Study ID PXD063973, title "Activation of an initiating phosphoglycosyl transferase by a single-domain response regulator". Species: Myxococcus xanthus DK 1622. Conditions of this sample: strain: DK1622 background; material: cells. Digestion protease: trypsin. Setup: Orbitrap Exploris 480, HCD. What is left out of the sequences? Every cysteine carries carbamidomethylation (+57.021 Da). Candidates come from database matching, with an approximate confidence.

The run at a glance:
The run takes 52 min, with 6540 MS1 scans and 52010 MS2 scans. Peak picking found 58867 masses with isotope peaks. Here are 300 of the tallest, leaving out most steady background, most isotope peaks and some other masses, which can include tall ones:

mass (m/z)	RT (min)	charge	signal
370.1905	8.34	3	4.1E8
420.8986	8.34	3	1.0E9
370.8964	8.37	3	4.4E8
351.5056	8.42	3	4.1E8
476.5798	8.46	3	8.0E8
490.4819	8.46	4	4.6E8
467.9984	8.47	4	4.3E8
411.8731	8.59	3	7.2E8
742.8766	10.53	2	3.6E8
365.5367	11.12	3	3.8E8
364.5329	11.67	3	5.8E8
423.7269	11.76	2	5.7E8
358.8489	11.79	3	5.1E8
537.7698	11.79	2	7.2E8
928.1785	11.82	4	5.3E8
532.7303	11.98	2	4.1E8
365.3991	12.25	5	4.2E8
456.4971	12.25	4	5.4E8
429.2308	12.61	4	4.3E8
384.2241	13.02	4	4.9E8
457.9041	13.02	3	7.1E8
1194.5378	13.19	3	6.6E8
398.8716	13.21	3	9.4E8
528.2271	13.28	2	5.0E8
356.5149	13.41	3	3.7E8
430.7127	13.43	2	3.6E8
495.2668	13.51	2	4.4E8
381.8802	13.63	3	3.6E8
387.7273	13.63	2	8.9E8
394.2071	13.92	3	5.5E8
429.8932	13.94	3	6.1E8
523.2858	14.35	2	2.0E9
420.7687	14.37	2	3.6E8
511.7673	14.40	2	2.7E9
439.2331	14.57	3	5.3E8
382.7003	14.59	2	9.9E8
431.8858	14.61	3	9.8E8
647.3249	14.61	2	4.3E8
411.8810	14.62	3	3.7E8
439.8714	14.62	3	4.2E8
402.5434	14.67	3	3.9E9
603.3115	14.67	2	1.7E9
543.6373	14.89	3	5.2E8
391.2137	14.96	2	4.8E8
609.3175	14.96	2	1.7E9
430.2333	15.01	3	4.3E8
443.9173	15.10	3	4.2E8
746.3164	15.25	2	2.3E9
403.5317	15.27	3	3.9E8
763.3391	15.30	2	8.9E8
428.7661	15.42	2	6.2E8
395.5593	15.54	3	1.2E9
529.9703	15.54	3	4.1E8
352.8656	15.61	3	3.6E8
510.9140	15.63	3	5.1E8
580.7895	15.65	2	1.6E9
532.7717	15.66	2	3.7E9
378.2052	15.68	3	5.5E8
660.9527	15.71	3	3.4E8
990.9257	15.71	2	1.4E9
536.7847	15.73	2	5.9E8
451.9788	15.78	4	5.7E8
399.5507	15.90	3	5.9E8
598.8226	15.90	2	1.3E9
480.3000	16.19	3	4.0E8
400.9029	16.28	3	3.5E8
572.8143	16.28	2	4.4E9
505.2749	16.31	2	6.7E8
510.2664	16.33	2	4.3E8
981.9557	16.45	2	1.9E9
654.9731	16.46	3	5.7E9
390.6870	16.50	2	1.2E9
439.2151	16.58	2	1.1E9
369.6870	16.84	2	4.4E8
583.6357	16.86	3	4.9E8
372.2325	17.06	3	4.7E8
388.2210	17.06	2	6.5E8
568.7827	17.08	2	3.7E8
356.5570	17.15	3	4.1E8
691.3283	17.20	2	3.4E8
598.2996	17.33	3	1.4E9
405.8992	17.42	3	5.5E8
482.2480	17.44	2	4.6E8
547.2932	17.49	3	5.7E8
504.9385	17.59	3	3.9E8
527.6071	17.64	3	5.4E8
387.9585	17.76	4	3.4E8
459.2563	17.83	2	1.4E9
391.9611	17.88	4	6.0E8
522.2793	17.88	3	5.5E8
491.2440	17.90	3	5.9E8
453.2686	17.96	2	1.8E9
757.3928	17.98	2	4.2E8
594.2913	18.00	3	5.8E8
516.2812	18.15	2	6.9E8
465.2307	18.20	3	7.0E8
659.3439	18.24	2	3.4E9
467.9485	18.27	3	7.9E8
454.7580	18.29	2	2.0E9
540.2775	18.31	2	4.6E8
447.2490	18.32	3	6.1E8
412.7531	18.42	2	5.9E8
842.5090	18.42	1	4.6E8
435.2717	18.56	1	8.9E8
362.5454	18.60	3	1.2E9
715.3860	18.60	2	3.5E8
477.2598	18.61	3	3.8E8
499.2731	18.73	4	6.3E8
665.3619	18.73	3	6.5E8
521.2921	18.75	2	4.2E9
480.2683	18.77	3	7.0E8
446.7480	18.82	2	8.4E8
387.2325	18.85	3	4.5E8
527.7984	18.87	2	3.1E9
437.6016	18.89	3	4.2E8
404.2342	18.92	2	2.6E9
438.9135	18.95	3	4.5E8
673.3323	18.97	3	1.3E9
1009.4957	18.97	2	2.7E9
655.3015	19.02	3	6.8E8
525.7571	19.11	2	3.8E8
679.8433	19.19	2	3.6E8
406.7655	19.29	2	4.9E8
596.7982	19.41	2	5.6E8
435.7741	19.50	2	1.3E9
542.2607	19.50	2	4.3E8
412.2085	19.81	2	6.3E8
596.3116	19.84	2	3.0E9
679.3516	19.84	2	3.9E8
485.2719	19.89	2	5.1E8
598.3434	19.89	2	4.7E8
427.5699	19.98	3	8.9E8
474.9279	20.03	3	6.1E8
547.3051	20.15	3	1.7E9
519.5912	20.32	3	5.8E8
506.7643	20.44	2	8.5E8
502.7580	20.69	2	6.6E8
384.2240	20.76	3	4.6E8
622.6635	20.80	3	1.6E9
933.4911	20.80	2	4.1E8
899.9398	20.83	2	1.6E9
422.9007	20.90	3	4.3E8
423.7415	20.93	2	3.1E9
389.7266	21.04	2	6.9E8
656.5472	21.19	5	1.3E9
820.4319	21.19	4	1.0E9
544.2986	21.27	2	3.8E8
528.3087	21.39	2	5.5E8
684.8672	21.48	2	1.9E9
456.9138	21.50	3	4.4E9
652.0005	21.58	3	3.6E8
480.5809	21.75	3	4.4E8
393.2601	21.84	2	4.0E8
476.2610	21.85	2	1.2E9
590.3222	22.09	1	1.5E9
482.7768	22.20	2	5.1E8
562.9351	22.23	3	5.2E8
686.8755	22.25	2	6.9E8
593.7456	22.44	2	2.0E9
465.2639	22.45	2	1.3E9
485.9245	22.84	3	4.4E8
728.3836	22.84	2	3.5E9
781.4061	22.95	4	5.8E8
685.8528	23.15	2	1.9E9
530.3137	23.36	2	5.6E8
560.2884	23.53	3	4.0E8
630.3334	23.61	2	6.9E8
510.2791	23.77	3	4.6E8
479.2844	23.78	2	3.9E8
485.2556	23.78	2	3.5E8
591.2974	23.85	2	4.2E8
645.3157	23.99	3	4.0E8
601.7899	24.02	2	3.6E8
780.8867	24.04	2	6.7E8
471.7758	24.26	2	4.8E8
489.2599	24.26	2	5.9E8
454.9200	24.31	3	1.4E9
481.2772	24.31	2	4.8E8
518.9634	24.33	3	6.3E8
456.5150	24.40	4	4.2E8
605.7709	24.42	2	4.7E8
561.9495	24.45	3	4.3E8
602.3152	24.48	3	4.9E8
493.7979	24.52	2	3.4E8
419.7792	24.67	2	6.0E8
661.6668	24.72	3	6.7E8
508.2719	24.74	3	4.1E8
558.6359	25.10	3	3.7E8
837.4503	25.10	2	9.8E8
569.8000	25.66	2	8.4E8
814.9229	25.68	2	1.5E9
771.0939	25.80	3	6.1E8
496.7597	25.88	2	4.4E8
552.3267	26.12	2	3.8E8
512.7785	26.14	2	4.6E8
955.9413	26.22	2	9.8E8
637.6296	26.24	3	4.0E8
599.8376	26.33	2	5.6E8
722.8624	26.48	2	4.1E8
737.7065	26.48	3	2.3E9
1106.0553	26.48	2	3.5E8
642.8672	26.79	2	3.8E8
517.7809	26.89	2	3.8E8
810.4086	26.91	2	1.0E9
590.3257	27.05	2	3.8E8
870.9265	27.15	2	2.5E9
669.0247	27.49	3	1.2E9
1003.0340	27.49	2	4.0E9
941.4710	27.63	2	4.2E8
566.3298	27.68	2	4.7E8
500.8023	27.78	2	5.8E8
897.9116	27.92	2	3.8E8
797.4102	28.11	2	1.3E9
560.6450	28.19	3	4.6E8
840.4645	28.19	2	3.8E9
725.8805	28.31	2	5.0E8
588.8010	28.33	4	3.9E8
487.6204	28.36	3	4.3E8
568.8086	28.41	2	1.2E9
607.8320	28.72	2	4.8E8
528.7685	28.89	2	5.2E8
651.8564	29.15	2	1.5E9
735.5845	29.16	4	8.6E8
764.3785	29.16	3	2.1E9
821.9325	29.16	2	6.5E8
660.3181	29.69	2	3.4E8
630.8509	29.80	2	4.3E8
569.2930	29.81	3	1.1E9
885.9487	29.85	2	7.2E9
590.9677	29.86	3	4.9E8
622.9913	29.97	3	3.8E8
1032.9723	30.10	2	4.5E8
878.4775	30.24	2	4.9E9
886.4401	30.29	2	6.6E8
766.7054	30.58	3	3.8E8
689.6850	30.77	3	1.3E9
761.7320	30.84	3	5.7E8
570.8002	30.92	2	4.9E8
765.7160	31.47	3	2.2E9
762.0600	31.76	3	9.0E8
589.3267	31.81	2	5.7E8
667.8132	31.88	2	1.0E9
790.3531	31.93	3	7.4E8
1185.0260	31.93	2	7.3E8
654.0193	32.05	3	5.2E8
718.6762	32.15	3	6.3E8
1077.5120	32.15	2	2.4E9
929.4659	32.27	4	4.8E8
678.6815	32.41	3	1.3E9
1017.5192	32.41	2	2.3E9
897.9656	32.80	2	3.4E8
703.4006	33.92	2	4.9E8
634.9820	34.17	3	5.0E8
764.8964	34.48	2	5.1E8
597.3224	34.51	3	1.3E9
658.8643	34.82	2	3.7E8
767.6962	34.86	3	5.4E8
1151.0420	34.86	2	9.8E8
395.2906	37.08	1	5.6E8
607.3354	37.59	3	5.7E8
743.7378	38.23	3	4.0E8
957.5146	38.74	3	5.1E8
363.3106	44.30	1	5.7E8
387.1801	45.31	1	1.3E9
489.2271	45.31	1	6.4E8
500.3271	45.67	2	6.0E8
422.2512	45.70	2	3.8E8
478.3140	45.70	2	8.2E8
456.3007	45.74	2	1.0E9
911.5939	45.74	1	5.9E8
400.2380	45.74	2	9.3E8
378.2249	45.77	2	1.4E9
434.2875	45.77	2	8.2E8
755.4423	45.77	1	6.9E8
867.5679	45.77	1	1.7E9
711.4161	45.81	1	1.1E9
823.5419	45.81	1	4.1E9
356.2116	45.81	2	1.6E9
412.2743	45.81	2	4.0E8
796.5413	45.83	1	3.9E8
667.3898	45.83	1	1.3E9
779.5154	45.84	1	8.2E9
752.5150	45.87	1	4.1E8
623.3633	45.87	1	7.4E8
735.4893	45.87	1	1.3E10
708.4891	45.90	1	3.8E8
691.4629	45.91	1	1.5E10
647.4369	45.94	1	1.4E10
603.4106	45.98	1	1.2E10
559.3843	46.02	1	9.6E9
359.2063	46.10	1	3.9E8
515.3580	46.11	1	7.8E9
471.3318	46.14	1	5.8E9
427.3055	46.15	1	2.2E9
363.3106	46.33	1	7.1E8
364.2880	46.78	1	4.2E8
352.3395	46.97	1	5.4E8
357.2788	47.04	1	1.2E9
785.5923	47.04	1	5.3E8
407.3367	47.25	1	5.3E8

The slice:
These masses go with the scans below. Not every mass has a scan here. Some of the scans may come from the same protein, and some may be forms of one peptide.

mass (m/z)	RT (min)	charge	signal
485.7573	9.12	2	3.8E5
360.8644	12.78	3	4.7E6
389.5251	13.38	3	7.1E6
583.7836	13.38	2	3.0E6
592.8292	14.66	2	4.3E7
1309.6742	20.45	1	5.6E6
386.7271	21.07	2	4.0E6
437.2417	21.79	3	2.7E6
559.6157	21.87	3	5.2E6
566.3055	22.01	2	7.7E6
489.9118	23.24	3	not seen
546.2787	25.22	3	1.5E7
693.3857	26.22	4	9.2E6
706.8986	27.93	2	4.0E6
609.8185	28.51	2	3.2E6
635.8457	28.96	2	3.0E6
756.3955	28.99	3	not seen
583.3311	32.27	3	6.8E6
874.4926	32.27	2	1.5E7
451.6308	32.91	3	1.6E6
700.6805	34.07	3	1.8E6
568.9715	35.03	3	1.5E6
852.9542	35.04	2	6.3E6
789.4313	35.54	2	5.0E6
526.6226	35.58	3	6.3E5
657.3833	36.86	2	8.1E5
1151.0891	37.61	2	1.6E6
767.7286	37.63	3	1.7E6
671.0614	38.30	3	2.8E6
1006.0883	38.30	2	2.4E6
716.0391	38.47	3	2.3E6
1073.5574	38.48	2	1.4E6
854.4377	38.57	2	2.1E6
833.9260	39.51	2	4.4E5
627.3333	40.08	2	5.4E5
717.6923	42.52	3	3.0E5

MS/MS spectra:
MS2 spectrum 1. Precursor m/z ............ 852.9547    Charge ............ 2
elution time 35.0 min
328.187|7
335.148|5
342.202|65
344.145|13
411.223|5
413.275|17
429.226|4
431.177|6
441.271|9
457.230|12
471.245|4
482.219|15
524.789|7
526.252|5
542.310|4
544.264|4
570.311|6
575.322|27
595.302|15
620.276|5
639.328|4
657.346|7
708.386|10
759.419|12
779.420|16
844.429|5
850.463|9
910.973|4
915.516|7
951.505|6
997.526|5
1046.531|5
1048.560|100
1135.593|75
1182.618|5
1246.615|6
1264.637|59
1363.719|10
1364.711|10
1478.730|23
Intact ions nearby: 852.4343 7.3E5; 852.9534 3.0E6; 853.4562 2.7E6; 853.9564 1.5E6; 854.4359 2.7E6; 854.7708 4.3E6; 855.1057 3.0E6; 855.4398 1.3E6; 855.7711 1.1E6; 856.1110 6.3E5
Leading candidate: LLDVESPTAAIIFCR (prob. 0.99)
Source protein: DEAD-box ATP-dependent RNA helicase RhpA (deaD, Q1D5I0)
Fragment assignments: y9+ at 1048.560; y10+ at 1135.593; b3+ at 342.202; y11+ at 1264.637; y13+ at 1478.730; a4+ at 413.275; y6+ at 779.420; y3+ at 482.219; y4+ at 595.302; int(DVE) at 344.145; int(LDVE) at 457.230; y5+ at 708.386; y7+ at 850.463; b4+ at 441.271; y9++ at 524.789; int(LDV) at 328.187; b6+ at 657.346; b5+ at 570.311; y8+ at 951.505; int(DVES) at 431.177; y11-H2O+ at 1246.615; y2+ at 335.148; b10+ at 997.526

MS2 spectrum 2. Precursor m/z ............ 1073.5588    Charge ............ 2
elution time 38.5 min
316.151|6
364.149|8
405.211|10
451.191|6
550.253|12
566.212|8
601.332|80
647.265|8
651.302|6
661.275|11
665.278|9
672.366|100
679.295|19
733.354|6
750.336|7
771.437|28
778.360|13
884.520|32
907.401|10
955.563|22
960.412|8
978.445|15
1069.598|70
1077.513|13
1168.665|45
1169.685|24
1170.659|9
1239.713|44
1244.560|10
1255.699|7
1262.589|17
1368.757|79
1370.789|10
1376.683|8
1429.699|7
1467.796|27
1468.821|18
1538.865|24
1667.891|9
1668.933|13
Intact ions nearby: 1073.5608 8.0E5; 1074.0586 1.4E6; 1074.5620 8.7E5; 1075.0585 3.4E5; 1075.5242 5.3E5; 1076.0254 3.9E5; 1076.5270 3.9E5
Leading candidate: LDSYEAVEAVNALVAPVTER (prob. 0.99)
Source protein: Uncharacterized protein (MXAN_3383, Q1D6Z3)
Fragment assignments: y6+ at 672.366; y5+ at 601.332; y13+ at 1368.757; y10+ at 1069.598; y11+ at 1168.665; y12+ at 1239.713; y8+ at 884.520; y7+ at 771.437; y14+ at 1467.796; y15+ at 1538.865; y9+ at 955.563; b6+ at 679.295; b12+ at 1262.589; b9+ at 978.445; b7+ at 778.360; b10+ at 1077.513; b6-H2O+ at 661.275; y3+ at 405.211; b12-H2O+ at 1244.560; b8+ at 907.401; y16+ at 1667.891; int(YEA) at 364.149; b3+ at 316.151; a6+ at 651.302

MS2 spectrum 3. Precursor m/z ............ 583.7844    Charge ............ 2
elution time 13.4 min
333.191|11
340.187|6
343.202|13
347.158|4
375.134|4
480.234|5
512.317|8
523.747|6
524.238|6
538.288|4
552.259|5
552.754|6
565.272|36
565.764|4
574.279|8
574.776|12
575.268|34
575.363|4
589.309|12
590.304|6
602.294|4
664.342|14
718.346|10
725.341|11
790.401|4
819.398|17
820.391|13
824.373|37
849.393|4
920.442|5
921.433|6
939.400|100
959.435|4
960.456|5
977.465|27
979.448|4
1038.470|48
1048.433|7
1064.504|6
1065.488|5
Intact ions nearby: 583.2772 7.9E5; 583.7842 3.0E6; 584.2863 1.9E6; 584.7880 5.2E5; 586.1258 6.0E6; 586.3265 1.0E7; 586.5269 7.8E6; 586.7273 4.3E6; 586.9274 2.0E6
Leading candidate: KVDCVGGFER (prob. 0.99)
Source protein: Uncharacterized protein (MXAN_3383, Q1D6Z3)
Fragment assignments: y8+ at 939.400; y9+ at 1038.470; y7+ at 824.373; y5+ at 565.272; precursor-NH3++ at 575.268; y6+ at 664.342; precursor-H2O++ at 574.776; int(VDC) at 375.134; b5+ at 602.294

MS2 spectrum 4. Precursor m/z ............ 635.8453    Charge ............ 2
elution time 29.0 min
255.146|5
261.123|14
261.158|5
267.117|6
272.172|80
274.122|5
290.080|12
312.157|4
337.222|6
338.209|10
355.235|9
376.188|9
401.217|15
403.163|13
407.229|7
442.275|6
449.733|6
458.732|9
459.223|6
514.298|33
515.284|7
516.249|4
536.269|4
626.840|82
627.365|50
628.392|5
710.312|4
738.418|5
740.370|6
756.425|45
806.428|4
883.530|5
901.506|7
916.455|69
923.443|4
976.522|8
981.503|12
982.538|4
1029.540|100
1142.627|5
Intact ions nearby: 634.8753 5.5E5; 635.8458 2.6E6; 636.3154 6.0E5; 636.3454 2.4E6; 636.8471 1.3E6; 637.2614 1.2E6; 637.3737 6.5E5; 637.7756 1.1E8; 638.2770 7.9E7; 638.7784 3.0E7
Leading candidate: QILCEILEPR (prob. 0.99)
Source protein: Cell division protein FtsA (ftsA, Q1D0T5)
Fragment assignments: y8+ at 1029.540; precursor-H2O++ at 626.840; y2+ at 272.172; y7+ at 916.455; y6+ at 756.425; y4+ at 514.298; y3+ at 401.217; int(LCE) at 403.163; b8-H2O+ at 981.503; int(CE) at 290.080; b3-NH3+ at 338.209; b3+ at 355.235; y7++ at 458.732; b6-NH3+ at 740.370; b3-H2O+ at 337.222; int(LC) at 274.122; y9+ at 1142.627; y6-H2O+ at 738.418; y2-NH3+ at 255.146; int(ILCE) at 516.249

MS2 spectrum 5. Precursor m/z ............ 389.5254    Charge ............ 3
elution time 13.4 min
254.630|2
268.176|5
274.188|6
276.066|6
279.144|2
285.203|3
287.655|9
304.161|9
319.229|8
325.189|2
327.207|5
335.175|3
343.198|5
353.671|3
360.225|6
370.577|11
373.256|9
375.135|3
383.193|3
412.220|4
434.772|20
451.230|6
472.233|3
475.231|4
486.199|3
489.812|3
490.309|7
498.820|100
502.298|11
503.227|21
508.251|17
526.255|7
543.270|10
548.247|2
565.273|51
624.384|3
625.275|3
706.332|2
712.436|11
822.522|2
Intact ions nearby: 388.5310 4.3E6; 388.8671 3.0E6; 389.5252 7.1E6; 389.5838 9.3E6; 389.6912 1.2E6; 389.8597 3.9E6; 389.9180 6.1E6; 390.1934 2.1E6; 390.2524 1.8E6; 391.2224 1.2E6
Leading candidate: KVDCVGGFER (prob. 0.99)
Source protein: Uncharacterized protein (MXAN_3383, Q1D6Z3)
Fragment assignments: y5+ at 565.273; b4+ at 503.227; y4+ at 508.251; y2+ at 304.161; y3+ at 451.230; b3+ at 343.198; a4+ at 475.231; b4-NH3+ at 486.199; int(VDC) at 375.135; b3-H2O+ at 325.189; y4++ at 254.630; y5-NH3+ at 548.247

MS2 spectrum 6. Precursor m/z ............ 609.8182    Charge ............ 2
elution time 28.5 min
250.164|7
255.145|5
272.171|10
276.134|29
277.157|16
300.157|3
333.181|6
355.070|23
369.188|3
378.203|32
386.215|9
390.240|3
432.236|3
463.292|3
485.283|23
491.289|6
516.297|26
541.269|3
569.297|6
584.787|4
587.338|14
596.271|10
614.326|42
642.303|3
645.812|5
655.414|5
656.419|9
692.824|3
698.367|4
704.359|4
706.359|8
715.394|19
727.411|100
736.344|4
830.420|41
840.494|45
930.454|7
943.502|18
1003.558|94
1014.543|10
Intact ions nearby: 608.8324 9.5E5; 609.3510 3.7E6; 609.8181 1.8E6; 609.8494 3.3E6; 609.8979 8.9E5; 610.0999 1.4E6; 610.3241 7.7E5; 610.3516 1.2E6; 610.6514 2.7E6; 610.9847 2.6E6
Leading candidate: GFALDQAPLMR (prob. 0.99)
Source protein: Non-ribosomal peptide synthase (MXAN_4595, Q1D3L0)
Fragment assignments: y7+ at 830.420; b3+ at 276.134; y4+ at 516.297; y6+ at 715.394; y8+ at 943.502; y5+ at 587.338; y9+ at 1014.543; y6-NH3+ at 698.367; int(ALD) at 300.157

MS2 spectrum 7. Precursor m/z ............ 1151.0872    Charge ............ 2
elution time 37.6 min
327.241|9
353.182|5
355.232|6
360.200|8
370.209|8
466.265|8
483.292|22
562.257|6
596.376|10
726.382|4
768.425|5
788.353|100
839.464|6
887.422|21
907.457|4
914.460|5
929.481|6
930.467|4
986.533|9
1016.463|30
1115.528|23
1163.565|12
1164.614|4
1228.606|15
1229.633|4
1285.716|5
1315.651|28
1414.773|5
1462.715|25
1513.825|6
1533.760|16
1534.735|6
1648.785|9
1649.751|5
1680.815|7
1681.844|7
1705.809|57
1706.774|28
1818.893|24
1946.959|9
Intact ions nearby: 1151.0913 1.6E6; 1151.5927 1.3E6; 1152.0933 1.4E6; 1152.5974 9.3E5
Leading candidate: IGAIQIGDAFSLVEVPESDANR (prob. 0.99)
Source protein: DEAD-box ATP-dependent RNA helicase RhpA (deaD, Q1D5I0)
Fragment assignments: y7+ at 788.353; y16+ at 1705.809; y9+ at 1016.463; y12+ at 1315.651; y13+ at 1462.715; y17+ at 1818.893; y10+ at 1115.528; b5+ at 483.292; y8+ at 887.422; y14+ at 1533.760; y11+ at 1228.606; b6+ at 596.376; y18+ at 1946.959; y15+ at 1648.785; b10+ at 986.533; a4+ at 327.241; y3+ at 360.200; b5-NH3+ at 466.265; int(GAIQ) at 370.209; b15+ at 1513.825; y5+ at 562.257; b4+ at 355.232; b9+ at 839.464; b13+ at 1285.716; b8+ at 768.425; b14+ at 1414.773

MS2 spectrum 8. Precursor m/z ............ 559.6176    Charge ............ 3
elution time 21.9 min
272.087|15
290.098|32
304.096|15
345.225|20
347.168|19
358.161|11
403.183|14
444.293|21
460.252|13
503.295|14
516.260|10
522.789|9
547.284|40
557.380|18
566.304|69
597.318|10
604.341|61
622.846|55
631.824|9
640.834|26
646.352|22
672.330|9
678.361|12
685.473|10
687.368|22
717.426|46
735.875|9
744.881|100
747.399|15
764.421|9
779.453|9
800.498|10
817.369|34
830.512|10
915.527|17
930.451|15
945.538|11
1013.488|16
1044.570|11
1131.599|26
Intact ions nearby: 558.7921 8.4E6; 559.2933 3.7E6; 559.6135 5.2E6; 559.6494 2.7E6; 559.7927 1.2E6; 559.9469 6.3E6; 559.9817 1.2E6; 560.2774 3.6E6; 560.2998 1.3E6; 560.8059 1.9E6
Leading candidate: TRTEVDDLTVSLN[+0.9840]GR (prob. 0.80) or something else (prob. 0.20)
Source protein: DEAD-box ATP-dependent RNA helicase RhpA (deaD, Q1D5I0), if the peptide is right
Fragment assignments: y5+ at 547.284; b7+ at 817.369; y6+ at 646.352; y3+ at 347.168; b9-H2O+ at 1013.488; y7+ at 747.399; b8+ at 930.451; y4+ at 460.252

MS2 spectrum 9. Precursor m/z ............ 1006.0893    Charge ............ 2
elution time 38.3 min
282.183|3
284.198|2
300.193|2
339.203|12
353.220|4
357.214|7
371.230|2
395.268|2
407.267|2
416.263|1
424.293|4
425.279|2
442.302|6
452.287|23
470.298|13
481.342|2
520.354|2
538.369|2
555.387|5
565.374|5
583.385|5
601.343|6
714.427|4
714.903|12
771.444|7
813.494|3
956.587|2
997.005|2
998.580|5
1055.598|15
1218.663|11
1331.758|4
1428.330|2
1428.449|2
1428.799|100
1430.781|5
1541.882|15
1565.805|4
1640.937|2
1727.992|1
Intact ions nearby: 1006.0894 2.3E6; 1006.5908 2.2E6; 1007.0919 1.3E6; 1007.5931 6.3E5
Leading candidate: LGISVLPLYGGQVIGQQLR (prob. 0.99)
Source protein: DEAD-box ATP-dependent RNA helicase RhpA (deaD, Q1D5I0)
Fragment assignments: y13+ at 1428.799; b5-H2O+ at 452.287; y10+ at 1055.598; y14+ at 1541.882; b5+ at 470.298; y13++ at 714.903; y11+ at 1218.663; y14++ at 771.444; int(GISV) at 357.214; y5+ at 601.343; a5+ at 442.302; a6+ at 555.387; b6+ at 583.385; y9+ at 998.580; b6-H2O+ at 565.374; y6+ at 714.427; b4-H2O+ at 353.220; y12+ at 1331.758; int(ISV-H2O) at 282.183; y7+ at 813.494; b3+ at 284.198; b4+ at 371.230; int(ISV) at 300.193; b9+ at 956.587; y16+ at 1727.992; y3+ at 416.263

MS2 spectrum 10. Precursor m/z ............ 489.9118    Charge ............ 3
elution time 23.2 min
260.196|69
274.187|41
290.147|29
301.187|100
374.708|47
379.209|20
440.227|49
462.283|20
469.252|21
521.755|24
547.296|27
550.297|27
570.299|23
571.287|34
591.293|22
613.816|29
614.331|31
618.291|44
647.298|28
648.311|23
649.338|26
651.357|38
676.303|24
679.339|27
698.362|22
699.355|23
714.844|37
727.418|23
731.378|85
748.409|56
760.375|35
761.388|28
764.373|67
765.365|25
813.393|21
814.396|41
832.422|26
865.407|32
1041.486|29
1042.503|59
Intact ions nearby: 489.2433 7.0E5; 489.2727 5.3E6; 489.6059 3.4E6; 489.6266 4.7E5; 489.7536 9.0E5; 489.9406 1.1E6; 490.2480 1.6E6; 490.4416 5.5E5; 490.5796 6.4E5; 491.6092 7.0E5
Leading candidate: YRPDGSIEFLDR (prob. 0.80) or something else (prob. 0.20)
Source protein: Non-ribosomal peptide synthase (MXAN_4595, Q1D3L0), if the peptide is right
Fragment assignments: y7++ at 440.227; y2+ at 290.147; b11++ at 647.298; y4+ at 550.297; y5+ at 679.339; b6+ at 676.303; a6+ at 648.311

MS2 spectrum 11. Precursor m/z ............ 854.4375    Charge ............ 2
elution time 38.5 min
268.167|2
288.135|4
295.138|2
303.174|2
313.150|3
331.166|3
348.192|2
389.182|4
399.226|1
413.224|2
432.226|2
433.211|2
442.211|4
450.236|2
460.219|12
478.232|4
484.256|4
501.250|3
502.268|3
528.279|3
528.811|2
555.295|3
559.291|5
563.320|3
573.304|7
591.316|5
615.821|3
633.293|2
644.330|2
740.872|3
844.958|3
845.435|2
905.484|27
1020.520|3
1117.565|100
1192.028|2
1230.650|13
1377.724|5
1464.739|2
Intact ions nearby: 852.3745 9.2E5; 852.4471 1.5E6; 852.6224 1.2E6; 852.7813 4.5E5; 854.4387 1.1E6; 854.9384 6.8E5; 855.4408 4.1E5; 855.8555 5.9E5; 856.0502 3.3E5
Leading candidate: TAASFLPDPFSALSGAR (prob. 0.90)
Source protein: Non-ribosomal peptide synthase (MXAN_4595, Q1D3L0)
Fragment assignments: y11+ at 1117.565; y9+ at 905.484; y12+ at 1230.650; b5-H2O+ at 460.219; b6-H2O+ at 573.304; b6+ at 591.316; y11++ at 559.291; y13+ at 1377.724; b5+ at 478.232; a6+ at 563.320; y12++ at 615.821; b4-H2O+ at 313.150; y10+ at 1020.520; b4+ at 331.166; y14+ at 1464.739; int(SFL) at 348.192; y3+ at 303.174; a5+ at 450.236; precursor-H2O++ at 845.435; y7-NH3+ at 644.330

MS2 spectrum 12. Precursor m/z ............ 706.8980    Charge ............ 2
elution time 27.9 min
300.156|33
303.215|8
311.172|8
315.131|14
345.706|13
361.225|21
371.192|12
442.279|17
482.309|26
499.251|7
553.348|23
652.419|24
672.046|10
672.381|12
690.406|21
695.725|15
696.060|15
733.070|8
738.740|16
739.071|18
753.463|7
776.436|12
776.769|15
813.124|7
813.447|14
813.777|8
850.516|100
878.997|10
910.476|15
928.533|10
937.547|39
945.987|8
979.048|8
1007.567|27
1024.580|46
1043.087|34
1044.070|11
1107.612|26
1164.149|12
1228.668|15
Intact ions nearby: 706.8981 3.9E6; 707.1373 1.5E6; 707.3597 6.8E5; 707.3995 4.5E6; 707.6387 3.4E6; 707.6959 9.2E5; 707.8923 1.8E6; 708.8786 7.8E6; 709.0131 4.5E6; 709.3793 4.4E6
Leading candidate: LAGFSSPTPLPVAR (prob. 0.99)
Source protein: Non-ribosomal peptide synthase (MXAN_4595, Q1D3L0)
Fragment assignments: y8+ at 850.516; y10+ at 1024.580; y9+ at 937.547; y6+ at 652.419; y4+ at 442.279; y12+ at 1228.668; y7+ at 753.463

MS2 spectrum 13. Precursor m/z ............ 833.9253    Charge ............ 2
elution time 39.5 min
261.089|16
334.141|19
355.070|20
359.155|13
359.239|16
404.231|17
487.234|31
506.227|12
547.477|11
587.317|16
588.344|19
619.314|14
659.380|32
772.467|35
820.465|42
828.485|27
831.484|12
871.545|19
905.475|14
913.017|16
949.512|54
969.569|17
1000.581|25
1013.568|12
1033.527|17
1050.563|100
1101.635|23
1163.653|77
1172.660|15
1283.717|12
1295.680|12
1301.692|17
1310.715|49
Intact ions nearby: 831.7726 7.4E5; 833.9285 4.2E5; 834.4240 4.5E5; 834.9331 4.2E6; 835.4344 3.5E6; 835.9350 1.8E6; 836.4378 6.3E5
Leading candidate: SFMEATEVLAALGATR (prob. 0.99)
Source protein: Uncharacterized protein (MXAN_3383, Q1D6Z3)
Fragment assignments: y8+ at 772.467; y7+ at 659.380; y10+ at 1000.581; y11+ at 1101.635; y6+ at 588.344; y9+ at 871.545; y13+ at 1301.692; y4+ at 404.231; y12+ at 1172.660; y13-H2O+ at 1283.717

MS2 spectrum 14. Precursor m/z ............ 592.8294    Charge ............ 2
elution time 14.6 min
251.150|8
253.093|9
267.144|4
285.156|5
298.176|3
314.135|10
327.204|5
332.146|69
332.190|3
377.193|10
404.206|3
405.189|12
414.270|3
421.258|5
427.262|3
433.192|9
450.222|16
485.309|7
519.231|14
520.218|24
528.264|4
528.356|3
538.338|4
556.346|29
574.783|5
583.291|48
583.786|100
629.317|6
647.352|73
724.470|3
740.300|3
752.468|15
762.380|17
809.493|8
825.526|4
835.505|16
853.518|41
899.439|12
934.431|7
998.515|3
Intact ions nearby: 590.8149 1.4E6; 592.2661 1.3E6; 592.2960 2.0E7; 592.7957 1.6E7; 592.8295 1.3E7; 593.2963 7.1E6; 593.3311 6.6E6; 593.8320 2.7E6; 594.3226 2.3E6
Leading candidate: AK[+14.0157]TVAAPVTPES (prob. 0.85) or something else (prob. 0.15)
Source protein: Uncharacterized protein (MXAN_6302, Q1CYU6)
Fragment assignments: y3+ at 332.146; b9+ at 853.518; b6+ at 556.346; b9-H2O+ at 835.505; b8+ at 752.468; y3-H2O+ at 314.135; y4+ at 433.192; b5+ at 485.309; y6+ at 629.317; b7++ at 327.204; a9+ at 825.526; b6-H2O+ at 538.338; b9++ at 427.262; b3-NH3+ at 298.176; a8+ at 724.470; b4+ at 414.270

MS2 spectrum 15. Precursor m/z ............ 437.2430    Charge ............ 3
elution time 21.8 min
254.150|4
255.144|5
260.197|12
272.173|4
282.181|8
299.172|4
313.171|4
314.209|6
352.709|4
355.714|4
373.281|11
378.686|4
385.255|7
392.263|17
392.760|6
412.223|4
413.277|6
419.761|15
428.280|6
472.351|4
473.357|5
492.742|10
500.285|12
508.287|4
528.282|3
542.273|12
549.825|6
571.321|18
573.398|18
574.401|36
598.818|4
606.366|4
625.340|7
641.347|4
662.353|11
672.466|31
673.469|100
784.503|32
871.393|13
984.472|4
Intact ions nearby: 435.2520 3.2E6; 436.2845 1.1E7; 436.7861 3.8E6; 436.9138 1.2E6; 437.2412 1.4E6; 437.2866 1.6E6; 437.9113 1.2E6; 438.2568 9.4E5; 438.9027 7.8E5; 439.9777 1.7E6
Leading candidate: ILVIDDHDTLR (prob. 0.90)
Source protein: Sigma-54 dependent DNA-binding response regulator SasR (sasR, Q1DCW9)
Fragment assignments: y7+ at 871.393; y9++ at 542.273; y8++ at 492.742; y6++ at 378.686; y8+ at 984.472; y10++ at 598.818
Probable co-eluting peptide: AQVTVLLK, charge 2, m/z 436.29; its peaks: y2+ at 260.197; b3+ at 299.172; y3+ at 373.281; y4+ at 472.351; y5+ at 573.398; y6+ at 672.466

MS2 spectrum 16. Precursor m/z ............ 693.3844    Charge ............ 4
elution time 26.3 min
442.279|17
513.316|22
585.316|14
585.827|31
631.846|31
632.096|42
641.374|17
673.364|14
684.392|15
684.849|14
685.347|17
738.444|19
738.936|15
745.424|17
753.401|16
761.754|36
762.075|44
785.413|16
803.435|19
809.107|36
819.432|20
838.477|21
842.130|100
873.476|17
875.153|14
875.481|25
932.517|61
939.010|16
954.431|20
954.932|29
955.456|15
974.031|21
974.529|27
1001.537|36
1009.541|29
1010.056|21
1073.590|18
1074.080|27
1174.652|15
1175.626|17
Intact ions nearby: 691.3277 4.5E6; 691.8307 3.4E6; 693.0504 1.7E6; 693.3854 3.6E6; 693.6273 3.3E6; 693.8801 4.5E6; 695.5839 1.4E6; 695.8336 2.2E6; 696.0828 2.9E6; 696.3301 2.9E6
Leading candidate: FVVAAHQAAAEAEHARPLFLQAGPIR (prob. 0.90)
Source protein: Uncharacterized protein (MXAN_3383, Q1D6Z3)
Fragment assignments: y24+++ at 842.130; y24++++ 13C at 632.096; y23+++ at 809.107; y21+++ at 761.754; y24++++ at 631.846; y19++ at 1009.541; y18++ 13C at 974.529; y25+++ 13C at 875.481; y5+ at 513.316; y15++ at 838.477; y18++ at 974.031; y13++ at 738.444; y20++ at 1073.590; y4+ at 442.279; y6+ at 641.374; y22+++ at 785.413; b7+ at 753.401; y25+++ at 875.153; y19+++ at 673.364

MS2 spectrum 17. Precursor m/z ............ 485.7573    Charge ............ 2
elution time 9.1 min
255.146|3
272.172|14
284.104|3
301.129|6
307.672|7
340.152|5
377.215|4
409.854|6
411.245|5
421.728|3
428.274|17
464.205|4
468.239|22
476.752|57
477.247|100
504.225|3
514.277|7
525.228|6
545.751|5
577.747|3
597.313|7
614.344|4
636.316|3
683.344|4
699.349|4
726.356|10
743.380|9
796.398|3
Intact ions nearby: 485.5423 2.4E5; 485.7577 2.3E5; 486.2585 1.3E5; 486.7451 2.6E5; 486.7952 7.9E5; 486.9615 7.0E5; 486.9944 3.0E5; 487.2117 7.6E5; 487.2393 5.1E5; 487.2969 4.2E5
Leading candidate: no reliable match

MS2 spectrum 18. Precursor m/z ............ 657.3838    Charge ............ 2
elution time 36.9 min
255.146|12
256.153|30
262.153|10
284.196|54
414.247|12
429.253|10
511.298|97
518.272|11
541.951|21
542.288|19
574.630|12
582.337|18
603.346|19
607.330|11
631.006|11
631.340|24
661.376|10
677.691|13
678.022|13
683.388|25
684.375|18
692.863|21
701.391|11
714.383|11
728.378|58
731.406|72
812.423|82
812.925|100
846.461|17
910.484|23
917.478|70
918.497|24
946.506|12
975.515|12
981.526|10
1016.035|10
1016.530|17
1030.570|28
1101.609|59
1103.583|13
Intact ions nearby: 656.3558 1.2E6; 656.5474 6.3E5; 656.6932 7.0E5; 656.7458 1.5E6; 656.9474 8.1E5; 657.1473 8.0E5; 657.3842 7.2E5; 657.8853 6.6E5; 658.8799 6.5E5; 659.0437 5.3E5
Leading candidate: LVALWQEVLSR (prob. 0.99)
Source protein: Non-ribosomal peptide synthase (MXAN_4595, Q1D3L0)
Fragment assignments: y6+ at 731.406; y7+ at 917.478; y9+ at 1101.609; b3+ at 284.196; y8+ at 1030.570; y5+ at 603.346; y6-NH3+ at 714.383; y2+ at 262.153
Probable co-eluting peptide: RGQGPETTIVHHAAPAPVAASVGVEYTAPAAPR, charge 5, m/z 656.55; its peaks: y4+ at 414.247; y5+ at 511.298; y6+ at 582.337; y7+ at 683.388

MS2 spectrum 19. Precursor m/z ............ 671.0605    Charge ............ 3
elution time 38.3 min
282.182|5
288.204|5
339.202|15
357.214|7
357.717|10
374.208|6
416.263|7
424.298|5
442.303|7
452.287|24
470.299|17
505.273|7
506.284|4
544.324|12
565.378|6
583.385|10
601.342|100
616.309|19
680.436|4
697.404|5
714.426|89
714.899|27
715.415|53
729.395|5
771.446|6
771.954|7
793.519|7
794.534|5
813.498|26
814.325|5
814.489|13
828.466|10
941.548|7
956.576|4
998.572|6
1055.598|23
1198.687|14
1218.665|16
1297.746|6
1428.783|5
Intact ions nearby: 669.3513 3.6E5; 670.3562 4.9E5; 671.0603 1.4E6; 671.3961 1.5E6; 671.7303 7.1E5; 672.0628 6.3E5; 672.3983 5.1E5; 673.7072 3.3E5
Same neutral mass as scan 9, at another charge and at about the same time. Shared peaks include that scan's y6+, y7+, y9+, y10+, y11+, y13+, y13++ and y14++.
Leading candidate: LGISVLPLYGGQVIGQQLR (prob. 0.99)
Source protein: DEAD-box ATP-dependent RNA helicase RhpA (deaD, Q1D5I0)
Fragment assignments: y5+ at 601.342; y6+ at 714.426; y13++ at 714.899; y7+ at 813.498; b5-H2O+ at 452.287; y10+ at 1055.598; int(PLYGGQ) at 616.309; b5+ at 470.299; y11+ at 1218.665; b12+ at 1198.687; y4+ at 544.324; b6+ at 583.385; y6++ at 357.717; int(GISV) at 357.214; y3+ at 416.263; y8+ at 941.548; b8+ at 793.519; a5+ at 442.303; y14++ 13C at 771.954; int(PLY) at 374.208; y9+ at 998.572; b13+ at 1297.746; y14++ at 771.446; b6-H2O+ at 565.378; y2+ at 288.204; y6-NH3+ at 697.404; y13+ at 1428.783; b7+ at 680.436; b9+ at 956.576

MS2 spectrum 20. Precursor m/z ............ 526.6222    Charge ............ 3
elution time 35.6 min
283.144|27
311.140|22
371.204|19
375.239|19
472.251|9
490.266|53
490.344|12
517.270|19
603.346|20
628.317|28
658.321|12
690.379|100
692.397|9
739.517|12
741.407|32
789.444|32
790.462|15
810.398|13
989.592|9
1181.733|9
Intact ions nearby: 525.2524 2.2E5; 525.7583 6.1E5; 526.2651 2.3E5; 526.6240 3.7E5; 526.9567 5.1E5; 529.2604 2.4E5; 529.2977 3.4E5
Leading candidate: VVDAGFSLVSLDLSR (prob. 0.90)
Source protein: Uncharacterized protein (MXAN_3383, Q1D6Z3)
Fragment assignments: y6+ at 690.379; y4+ at 490.266; y7+ at 789.444; y5+ at 603.346; y3+ at 375.239; b7-H2O+ at 658.321; y4-H2O+ at 472.251

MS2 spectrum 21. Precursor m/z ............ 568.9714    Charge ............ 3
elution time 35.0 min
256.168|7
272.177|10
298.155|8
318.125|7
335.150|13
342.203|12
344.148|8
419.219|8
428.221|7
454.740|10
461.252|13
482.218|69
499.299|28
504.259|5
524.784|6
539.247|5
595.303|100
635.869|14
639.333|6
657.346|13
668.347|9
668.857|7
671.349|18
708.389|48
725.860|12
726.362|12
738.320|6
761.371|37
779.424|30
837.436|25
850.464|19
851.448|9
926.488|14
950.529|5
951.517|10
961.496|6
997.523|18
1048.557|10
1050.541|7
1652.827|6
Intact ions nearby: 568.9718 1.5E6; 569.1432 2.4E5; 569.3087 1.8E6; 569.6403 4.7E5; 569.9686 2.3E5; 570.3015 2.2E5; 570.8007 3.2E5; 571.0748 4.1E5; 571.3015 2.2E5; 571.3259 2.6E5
Same neutral mass as scan 1, at another charge and at about the same time. The peaks in common include scan 1's y3+, y4+, y5+, y6+, y7+, y8+, y9+ and y9++.
Leading candidate: LLDVESPTAAIIFCR (prob. 0.99)
Source protein: DEAD-box ATP-dependent RNA helicase RhpA (deaD, Q1D5I0)
Fragment assignments: y4+ at 595.303; y3+ at 482.218; y5+ at 708.389; y6+ at 779.424; b8-H2O+ at 837.436; y7+ at 850.464; b10+ at 997.523; b9+ at 926.488; y2+ at 335.150; b6+ at 657.346; b3+ at 342.203; y9+ at 1048.557; y8+ at 951.517; int(DVE) at 344.148; y4++ at 298.155; y2-NH3+ at 318.125; b6-H2O+ at 639.333; y9++ at 524.784
Probable co-eluting peptide: ALADVWEHLGDPVQR, charge 3, m/z 569.29; its peaks: b3+ at 256.168; y4+ at 499.299; y6+ at 671.349; y9+ at 1050.541

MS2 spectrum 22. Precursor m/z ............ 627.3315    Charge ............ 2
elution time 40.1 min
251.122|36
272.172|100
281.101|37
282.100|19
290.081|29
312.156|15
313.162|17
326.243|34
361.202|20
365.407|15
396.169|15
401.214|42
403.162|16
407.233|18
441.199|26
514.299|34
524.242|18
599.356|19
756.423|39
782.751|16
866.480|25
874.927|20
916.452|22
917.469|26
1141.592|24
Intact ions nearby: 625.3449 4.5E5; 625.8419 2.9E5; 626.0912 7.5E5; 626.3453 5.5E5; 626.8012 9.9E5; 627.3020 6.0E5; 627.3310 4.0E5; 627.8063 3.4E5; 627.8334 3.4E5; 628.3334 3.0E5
Compared with scan 4, this peptide measures about 17.03 Da lighter. The peaks in common include that scan's y2+, y3+, y4+, y6+ and y7+.
Leading candidate: [-17.0265]-QILCEILEPR (prob. 0.99)
Source protein: Cell division protein FtsA (ftsA, Q1D0T5)
Fragment assignments: y2+ at 272.172; y3+ at 401.214; y6+ at 756.423; y4+ at 514.299; y7+ at 916.452; int(LCE) at 403.162

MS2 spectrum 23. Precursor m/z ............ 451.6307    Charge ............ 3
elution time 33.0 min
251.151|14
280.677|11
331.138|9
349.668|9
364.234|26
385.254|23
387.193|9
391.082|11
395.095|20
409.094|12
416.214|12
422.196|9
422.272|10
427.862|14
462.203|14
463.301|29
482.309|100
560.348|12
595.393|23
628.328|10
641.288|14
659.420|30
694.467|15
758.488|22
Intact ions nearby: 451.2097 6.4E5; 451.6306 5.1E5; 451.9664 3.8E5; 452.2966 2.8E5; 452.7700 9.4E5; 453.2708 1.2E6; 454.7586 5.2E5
Leading candidate: LHIVPVVLPPLR (prob. 0.99)
Source protein: Sigma-54 dependent DNA-binding response regulator SasR (sasR, Q1DCW9)
Fragment assignments: y4+ at 482.309; b6+ at 659.420; b4+ at 463.301; b3+ at 364.234; y5+ at 595.393; y3+ at 385.254; b7+ at 758.488; y6+ at 694.467; b2+ at 251.151; b5+ at 560.348; b5++ at 280.677

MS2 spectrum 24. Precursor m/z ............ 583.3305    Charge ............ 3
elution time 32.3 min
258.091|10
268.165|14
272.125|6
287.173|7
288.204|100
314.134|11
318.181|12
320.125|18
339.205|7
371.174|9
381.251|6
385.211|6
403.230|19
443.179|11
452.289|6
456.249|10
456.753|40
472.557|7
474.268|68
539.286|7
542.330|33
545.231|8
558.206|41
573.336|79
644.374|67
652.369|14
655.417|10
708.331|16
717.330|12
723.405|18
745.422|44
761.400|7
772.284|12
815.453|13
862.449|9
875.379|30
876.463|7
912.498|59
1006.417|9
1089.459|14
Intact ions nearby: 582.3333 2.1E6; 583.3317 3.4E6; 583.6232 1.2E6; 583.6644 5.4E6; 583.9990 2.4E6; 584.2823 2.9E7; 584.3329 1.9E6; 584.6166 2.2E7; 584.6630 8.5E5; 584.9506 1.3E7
Leading candidate: ALAEAPVALPCLPVQAK (prob. 0.99)
Source protein: Uncharacterized protein (MXAN_3383, Q1D6Z3)
Fragment assignments: y8+ at 912.498; y8++ at 456.753; y5+ at 542.330; b8+ at 723.405; b7+ at 652.369; int(APV) at 268.165; y7+ at 815.453; b5+ at 456.249; y6+ at 655.417; int(LPC) at 371.174; int(APVA) at 339.205; int(AEA) at 272.125; b4+ at 385.211; int(PVAL) at 381.251
Probable co-eluting peptide: FGLPTDEDMTAVADLR, charge 3, m/z 584.28; its peaks: y2+ at 288.204; b3+ at 318.181; y3+ at 403.230; y4+ at 474.268; y5+ at 573.336; y6+ at 644.374; y7+ at 745.422; b8+ at 875.379; y8+ at 876.463; b9+ at 1006.417

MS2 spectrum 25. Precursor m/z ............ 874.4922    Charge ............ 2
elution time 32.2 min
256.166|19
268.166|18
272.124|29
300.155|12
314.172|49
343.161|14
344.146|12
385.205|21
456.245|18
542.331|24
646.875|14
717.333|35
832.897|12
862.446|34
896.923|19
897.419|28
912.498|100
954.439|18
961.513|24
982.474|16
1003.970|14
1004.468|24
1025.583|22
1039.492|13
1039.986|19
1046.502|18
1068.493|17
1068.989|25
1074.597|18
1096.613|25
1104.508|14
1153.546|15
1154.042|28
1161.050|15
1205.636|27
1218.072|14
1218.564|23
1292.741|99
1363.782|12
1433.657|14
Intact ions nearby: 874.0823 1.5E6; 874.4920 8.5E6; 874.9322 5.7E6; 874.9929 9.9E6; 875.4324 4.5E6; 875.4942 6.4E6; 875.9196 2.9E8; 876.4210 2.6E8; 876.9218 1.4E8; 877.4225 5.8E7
The same neutral mass as scan 24, in a different charge state and at about the same time. Shared peaks include that scan's b4+, b5+, y5+ and y8+.
Leading candidate: ALAEAPVALPCLPVQAK (prob. 0.90)
Source protein: Uncharacterized protein (MXAN_3383, Q1D6Z3)
Fragment assignments: y8+ at 912.498; y12+ at 1292.741; int(LAE) at 314.172; int(AEA) at 272.124; y10+ at 1096.613; y5+ at 542.331; y9+ at 1025.583; b4+ at 385.205; b3+ at 256.166; b5+ at 456.245; int(APV) at 268.166; y12++ at 646.875; y13+ at 1363.782

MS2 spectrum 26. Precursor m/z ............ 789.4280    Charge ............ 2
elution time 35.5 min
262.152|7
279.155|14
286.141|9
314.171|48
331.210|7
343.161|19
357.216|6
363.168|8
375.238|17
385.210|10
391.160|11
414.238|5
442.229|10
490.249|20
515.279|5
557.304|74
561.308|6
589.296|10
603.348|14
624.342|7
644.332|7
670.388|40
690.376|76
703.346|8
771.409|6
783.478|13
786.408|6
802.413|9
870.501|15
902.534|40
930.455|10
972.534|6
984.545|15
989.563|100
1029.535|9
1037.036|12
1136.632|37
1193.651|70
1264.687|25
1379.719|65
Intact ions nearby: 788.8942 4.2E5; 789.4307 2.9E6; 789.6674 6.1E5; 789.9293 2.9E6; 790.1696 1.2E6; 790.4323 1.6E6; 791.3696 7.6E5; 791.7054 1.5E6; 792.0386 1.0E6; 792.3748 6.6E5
The same neutral mass as scan 20, in a different charge state and at about the same time. Shared peaks include scan 20's y3+, y5+ and y6+.
Leading candidate: VVDAGFSLVSLDLSR (prob. 0.99)
Source protein: Uncharacterized protein (MXAN_3383, Q1D6Z3)
Fragment assignments: y9+ at 989.563; y6+ at 690.376; y11+ at 1193.651; y13+ at 1379.719; b3+ at 314.171; y8+ at 902.534; y10+ at 1136.632; y12+ at 1264.687; int(VDAG) at 343.161; y3+ at 375.238; y5+ at 603.348; int(DAGF) at 391.160; b5+ at 442.229; b4+ at 385.210; b6+ at 589.296; int(VDA) at 286.141; int(AGFS) at 363.168; y2+ at 262.152; y12-NH3++ at 624.342; a4+ at 357.216; y9-NH3+ at 972.534; b8-H2O+ at 771.409; a5+ at 414.238

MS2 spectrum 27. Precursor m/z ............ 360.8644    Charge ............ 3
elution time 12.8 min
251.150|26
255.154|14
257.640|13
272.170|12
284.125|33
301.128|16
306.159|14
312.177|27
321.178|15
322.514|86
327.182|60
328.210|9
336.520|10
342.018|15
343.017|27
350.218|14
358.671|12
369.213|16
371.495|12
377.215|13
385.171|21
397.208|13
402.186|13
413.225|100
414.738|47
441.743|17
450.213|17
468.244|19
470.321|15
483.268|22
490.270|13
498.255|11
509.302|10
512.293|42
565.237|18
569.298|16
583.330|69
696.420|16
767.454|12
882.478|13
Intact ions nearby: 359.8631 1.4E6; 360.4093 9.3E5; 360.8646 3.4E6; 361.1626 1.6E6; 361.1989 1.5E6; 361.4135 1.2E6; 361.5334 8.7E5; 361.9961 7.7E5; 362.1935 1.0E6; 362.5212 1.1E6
Leading candidate: TPDAIAVTHR (prob. 0.99)
Source protein: Non-ribosomal peptide synthase (MXAN_4595, Q1D3L0)
Fragment assignments: y3+ at 413.225; y5+ at 583.330; y9+++ at 327.182; y4+ at 512.293; int(PDA) at 284.125; y2+ at 312.177; b4+ at 385.171; int(PDAIA) at 468.244; y8++ at 441.743; b6+ at 569.298; y6+ at 696.420; y8+ at 882.478; int(PDAI) at 397.208; y9++ at 490.270; y7+ at 767.454; b5+ at 498.255

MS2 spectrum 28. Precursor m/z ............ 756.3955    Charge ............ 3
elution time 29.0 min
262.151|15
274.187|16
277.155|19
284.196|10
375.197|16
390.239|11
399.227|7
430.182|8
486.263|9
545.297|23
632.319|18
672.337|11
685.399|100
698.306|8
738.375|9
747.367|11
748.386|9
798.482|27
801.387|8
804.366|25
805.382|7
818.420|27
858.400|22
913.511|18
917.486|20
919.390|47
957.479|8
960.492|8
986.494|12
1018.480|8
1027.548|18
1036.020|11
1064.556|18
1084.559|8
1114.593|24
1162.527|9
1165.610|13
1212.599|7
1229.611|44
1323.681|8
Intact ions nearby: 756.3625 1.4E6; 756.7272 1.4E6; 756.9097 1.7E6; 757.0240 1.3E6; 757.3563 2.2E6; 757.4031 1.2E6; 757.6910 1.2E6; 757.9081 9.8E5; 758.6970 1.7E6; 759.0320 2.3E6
Leading candidate: VPVDFVRVPESALGEGEPDVR (prob. 0.90)
Source protein: Uncharacterized protein (MXAN_3383, Q1D6Z3)
Fragment assignments: b16-NH3++ at 818.420; y8+ at 858.400; y2+ at 274.187; y18++ at 986.494; y19++ at 1036.020; y6+ at 672.337; y4+ at 486.263; y7+ at 801.387; y20++ at 1084.559
Probable co-eluting peptide: GMGTTFVCLAVGGNK, charge 2, m/z 756.37; its peaks: y4+ at 375.197; y9+ at 917.486; y10+ at 1064.556; y11+ at 1165.610; y13+ at 1323.681

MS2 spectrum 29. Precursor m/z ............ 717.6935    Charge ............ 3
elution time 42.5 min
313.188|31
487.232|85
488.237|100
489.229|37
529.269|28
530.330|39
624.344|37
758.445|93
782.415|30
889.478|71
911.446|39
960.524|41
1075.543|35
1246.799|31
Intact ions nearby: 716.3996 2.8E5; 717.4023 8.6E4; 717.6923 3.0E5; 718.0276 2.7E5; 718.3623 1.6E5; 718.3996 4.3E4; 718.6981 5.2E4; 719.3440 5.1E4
Leading candidate: NVVESLASEFDAMDIAAAAVK (prob. 0.90)
Source protein: DEAD-box ATP-dependent RNA helicase RhpA (deaD, Q1D5I0)
Fragment assignments: y8+ at 758.445; y9+ at 889.478; y10+ at 960.524; b9-H2O+ at 911.446; y6+ at 530.330; b6-H2O+ at 624.344; y11+ at 1075.543; b3+ at 313.188; b8-H2O+ at 782.415; b5+ at 529.269

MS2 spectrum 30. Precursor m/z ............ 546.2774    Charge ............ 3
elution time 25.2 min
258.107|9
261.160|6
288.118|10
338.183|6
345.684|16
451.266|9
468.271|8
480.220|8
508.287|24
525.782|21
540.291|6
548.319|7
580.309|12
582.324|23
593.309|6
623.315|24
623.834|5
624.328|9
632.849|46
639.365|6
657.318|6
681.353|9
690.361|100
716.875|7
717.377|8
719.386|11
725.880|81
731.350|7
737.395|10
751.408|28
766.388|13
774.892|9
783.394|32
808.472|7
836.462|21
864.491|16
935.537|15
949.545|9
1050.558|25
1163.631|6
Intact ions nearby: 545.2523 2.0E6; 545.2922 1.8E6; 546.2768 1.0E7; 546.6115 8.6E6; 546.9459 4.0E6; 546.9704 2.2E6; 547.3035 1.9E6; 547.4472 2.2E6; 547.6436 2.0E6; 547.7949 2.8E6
Leading candidate: ADADTLDALKDGIYR (prob. 0.99)
Source protein: Uncharacterized protein (MXAN_3383, Q1D6Z3)
Fragment assignments: y12++ at 690.361; y13++ at 725.880; y11++ at 632.849; y14++ at 783.394; y6+ at 751.408; y9+ at 1050.558; y4+ at 508.287; y5+ at 623.315; y10++ at 582.324; y9++ at 525.782; y7+ at 864.491; y8+ at 935.537; int(ADT) at 288.118; y12-H2O++ at 681.353; b3+ at 258.107; y3+ at 451.266; y13-H2O++ 13C at 717.377; y8++ at 468.271; y13-H2O++ at 716.875; y2+ at 338.183; y10+ at 1163.631

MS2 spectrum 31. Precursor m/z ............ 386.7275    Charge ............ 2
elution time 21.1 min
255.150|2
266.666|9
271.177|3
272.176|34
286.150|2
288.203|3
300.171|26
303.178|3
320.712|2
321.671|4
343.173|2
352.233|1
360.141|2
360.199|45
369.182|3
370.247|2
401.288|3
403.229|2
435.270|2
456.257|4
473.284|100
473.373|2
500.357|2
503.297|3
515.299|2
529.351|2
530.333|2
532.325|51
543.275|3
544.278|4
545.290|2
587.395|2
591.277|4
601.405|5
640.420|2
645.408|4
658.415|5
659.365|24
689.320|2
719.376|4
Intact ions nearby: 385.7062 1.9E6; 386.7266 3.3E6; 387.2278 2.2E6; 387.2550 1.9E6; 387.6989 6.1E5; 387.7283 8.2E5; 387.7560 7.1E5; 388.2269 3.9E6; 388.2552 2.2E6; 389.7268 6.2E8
Leading candidate: LWIGAGR (prob. 0.99)
Source protein: DEAD-box ATP-dependent RNA helicase RhpA (deaD, Q1D5I0)
Fragment assignments: y5+ at 473.284; y4+ at 360.199; a2+ at 272.176; b2+ at 300.171; y6+ at 659.365; y5-NH3+ at 456.257; y6-NH3++ at 321.671; y3+ at 303.178; y4-NH3+ at 343.173; y3-NH3+ at 286.150

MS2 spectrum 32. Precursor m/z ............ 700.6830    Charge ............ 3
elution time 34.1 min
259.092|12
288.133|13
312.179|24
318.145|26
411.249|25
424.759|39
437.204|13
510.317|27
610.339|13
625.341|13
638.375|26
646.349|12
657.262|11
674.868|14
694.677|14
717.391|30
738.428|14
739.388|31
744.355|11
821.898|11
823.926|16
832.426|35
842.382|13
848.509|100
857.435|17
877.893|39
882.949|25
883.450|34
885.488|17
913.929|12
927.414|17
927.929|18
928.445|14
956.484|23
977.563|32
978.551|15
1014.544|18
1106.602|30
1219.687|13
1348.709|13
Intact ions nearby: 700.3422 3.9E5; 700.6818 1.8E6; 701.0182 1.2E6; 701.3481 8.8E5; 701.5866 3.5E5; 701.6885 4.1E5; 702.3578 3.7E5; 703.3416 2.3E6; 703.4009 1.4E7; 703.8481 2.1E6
Leading candidate: TSFTWEELEEPLQVVHR (prob. 0.99)
Source protein: Non-ribosomal peptide synthase (MXAN_4595, Q1D3L0)
Fragment assignments: y7+ at 848.509; y7++ at 424.759; y13++ at 832.426; y14++ 13C at 883.450; y8+ at 977.563; y12++ at 739.388; y9+ at 1106.602; y4+ at 510.317; y5+ at 638.375; b3-H2O+ at 318.145; y14++ at 882.949; y3+ at 411.249; y2+ at 312.179; y15++ at 956.484; y13-NH3++ at 823.926; precursor-H2O+++ at 694.677; y11++ at 674.868; int(TW) at 288.133; y10+ at 1219.687; y10++ at 610.339; b4+ at 437.204; y11+ at 1348.709; int(EE) at 259.092

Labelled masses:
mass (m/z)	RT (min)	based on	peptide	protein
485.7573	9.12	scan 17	not assigned	-
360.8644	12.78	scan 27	TPDAIAVTHR	Non-ribosomal peptide synthase (Q1D3L0)
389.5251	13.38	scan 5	KVDCVGGFER	Uncharacterized protein (Q1D6Z3)
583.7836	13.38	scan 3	KVDCVGGFER	Uncharacterized protein (Q1D6Z3)
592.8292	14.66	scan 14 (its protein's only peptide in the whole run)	AK[+14.0157]TVAAPVTPES	Uncharacterized protein (Q1CYU6) (rests on one peptide)
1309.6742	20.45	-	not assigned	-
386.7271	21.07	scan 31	LWIGAGR	deaD
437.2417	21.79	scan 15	ILVIDDHDTLR	sasR
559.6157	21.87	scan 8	TRTEVDDLTVSLN[+0.9840]GR (uncertain)	deaD, if the peptide is right
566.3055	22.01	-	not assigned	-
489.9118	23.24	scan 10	YRPDGSIEFLDR (uncertain)	Non-ribosomal peptide synthase (Q1D3L0), if the peptide is right
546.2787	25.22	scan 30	ADADTLDALKDGIYR	Uncharacterized protein (Q1D6Z3)
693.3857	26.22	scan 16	FVVAAHQAAAEAEHARPLFLQAGPIR	Uncharacterized protein (Q1D6Z3)
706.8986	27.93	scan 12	LAGFSSPTPLPVAR	Non-ribosomal peptide synthase (Q1D3L0)
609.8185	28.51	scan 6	GFALDQAPLMR	Non-ribosomal peptide synthase (Q1D3L0)
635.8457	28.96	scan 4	QILCEILEPR	ftsA
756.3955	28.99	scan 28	VPVDFVRVPESALGEGEPDVR	Uncharacterized protein (Q1D6Z3)
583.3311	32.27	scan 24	ALAEAPVALPCLPVQAK	Uncharacterized protein (Q1D6Z3)
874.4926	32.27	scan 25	ALAEAPVALPCLPVQAK	Uncharacterized protein (Q1D6Z3)
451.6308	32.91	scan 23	LHIVPVVLPPLR	sasR
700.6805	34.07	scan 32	TSFTWEELEEPLQVVHR	Non-ribosomal peptide synthase (Q1D3L0)
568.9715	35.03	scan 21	LLDVESPTAAIIFCR	deaD
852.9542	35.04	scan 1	LLDVESPTAAIIFCR	deaD
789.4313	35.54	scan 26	VVDAGFSLVSLDLSR	Uncharacterized protein (Q1D6Z3)
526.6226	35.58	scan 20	VVDAGFSLVSLDLSR	Uncharacterized protein (Q1D6Z3)
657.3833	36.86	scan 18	LVALWQEVLSR	Non-ribosomal peptide synthase (Q1D3L0)
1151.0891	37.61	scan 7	IGAIQIGDAFSLVEVPESDANR	deaD
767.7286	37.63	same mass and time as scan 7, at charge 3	IGAIQIGDAFSLVEVPESDANR	deaD
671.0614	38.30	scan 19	LGISVLPLYGGQVIGQQLR	deaD
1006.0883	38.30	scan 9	LGISVLPLYGGQVIGQQLR	deaD
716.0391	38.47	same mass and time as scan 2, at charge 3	LDSYEAVEAVNALVAPVTER	Uncharacterized protein (Q1D6Z3)
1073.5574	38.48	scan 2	LDSYEAVEAVNALVAPVTER	Uncharacterized protein (Q1D6Z3)
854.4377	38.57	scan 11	TAASFLPDPFSALSGAR	Non-ribosomal peptide synthase (Q1D3L0)
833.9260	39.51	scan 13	SFMEATEVLAALGATR	Uncharacterized protein (Q1D6Z3)
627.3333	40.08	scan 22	[-17.0265]-QILCEILEPR	ftsA
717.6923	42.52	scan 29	NVVESLASEFDAMDIAAAAVK	deaD

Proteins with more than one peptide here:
- Scans 1, 7, 9, 19, 21, 29 and 31: 5 peptides of DEAD-box ATP-dependent RNA helicase RhpA (deaD, Q1D5I0). These scans cover residues 142-160, 282-296, 448-468, 529-535 and 559-580 of its 602 residues. Scan 8 may belong here too.
- Scans 2, 3, 5, 13, 16, 20, 24, 25, 26, 28 and 30: 8 peptides of Uncharacterized protein (MXAN_3383, Q1D6Z3). These scans cover residues 49-65, 99-124, 128-177, 208-228, 267-276 and 327-342 of its 357 residues.
- Scans 6, 11, 12, 18, 27 and 32: 6 peptides of Non-ribosomal peptide synthase (MXAN_4595, Q1D3L0). These scans cover residues 65-81, 115-125, 203-216, 476-485, 837-853 and 1008-1018 of its 1095 residues. Scan 10 may belong here too.
- Scans 15 and 23: 2 peptides of Sigma-54 dependent DNA-binding response regulator SasR (sasR, Q1DCW9). These scans cover residues 12-22 and 316-327 of its 477 residues.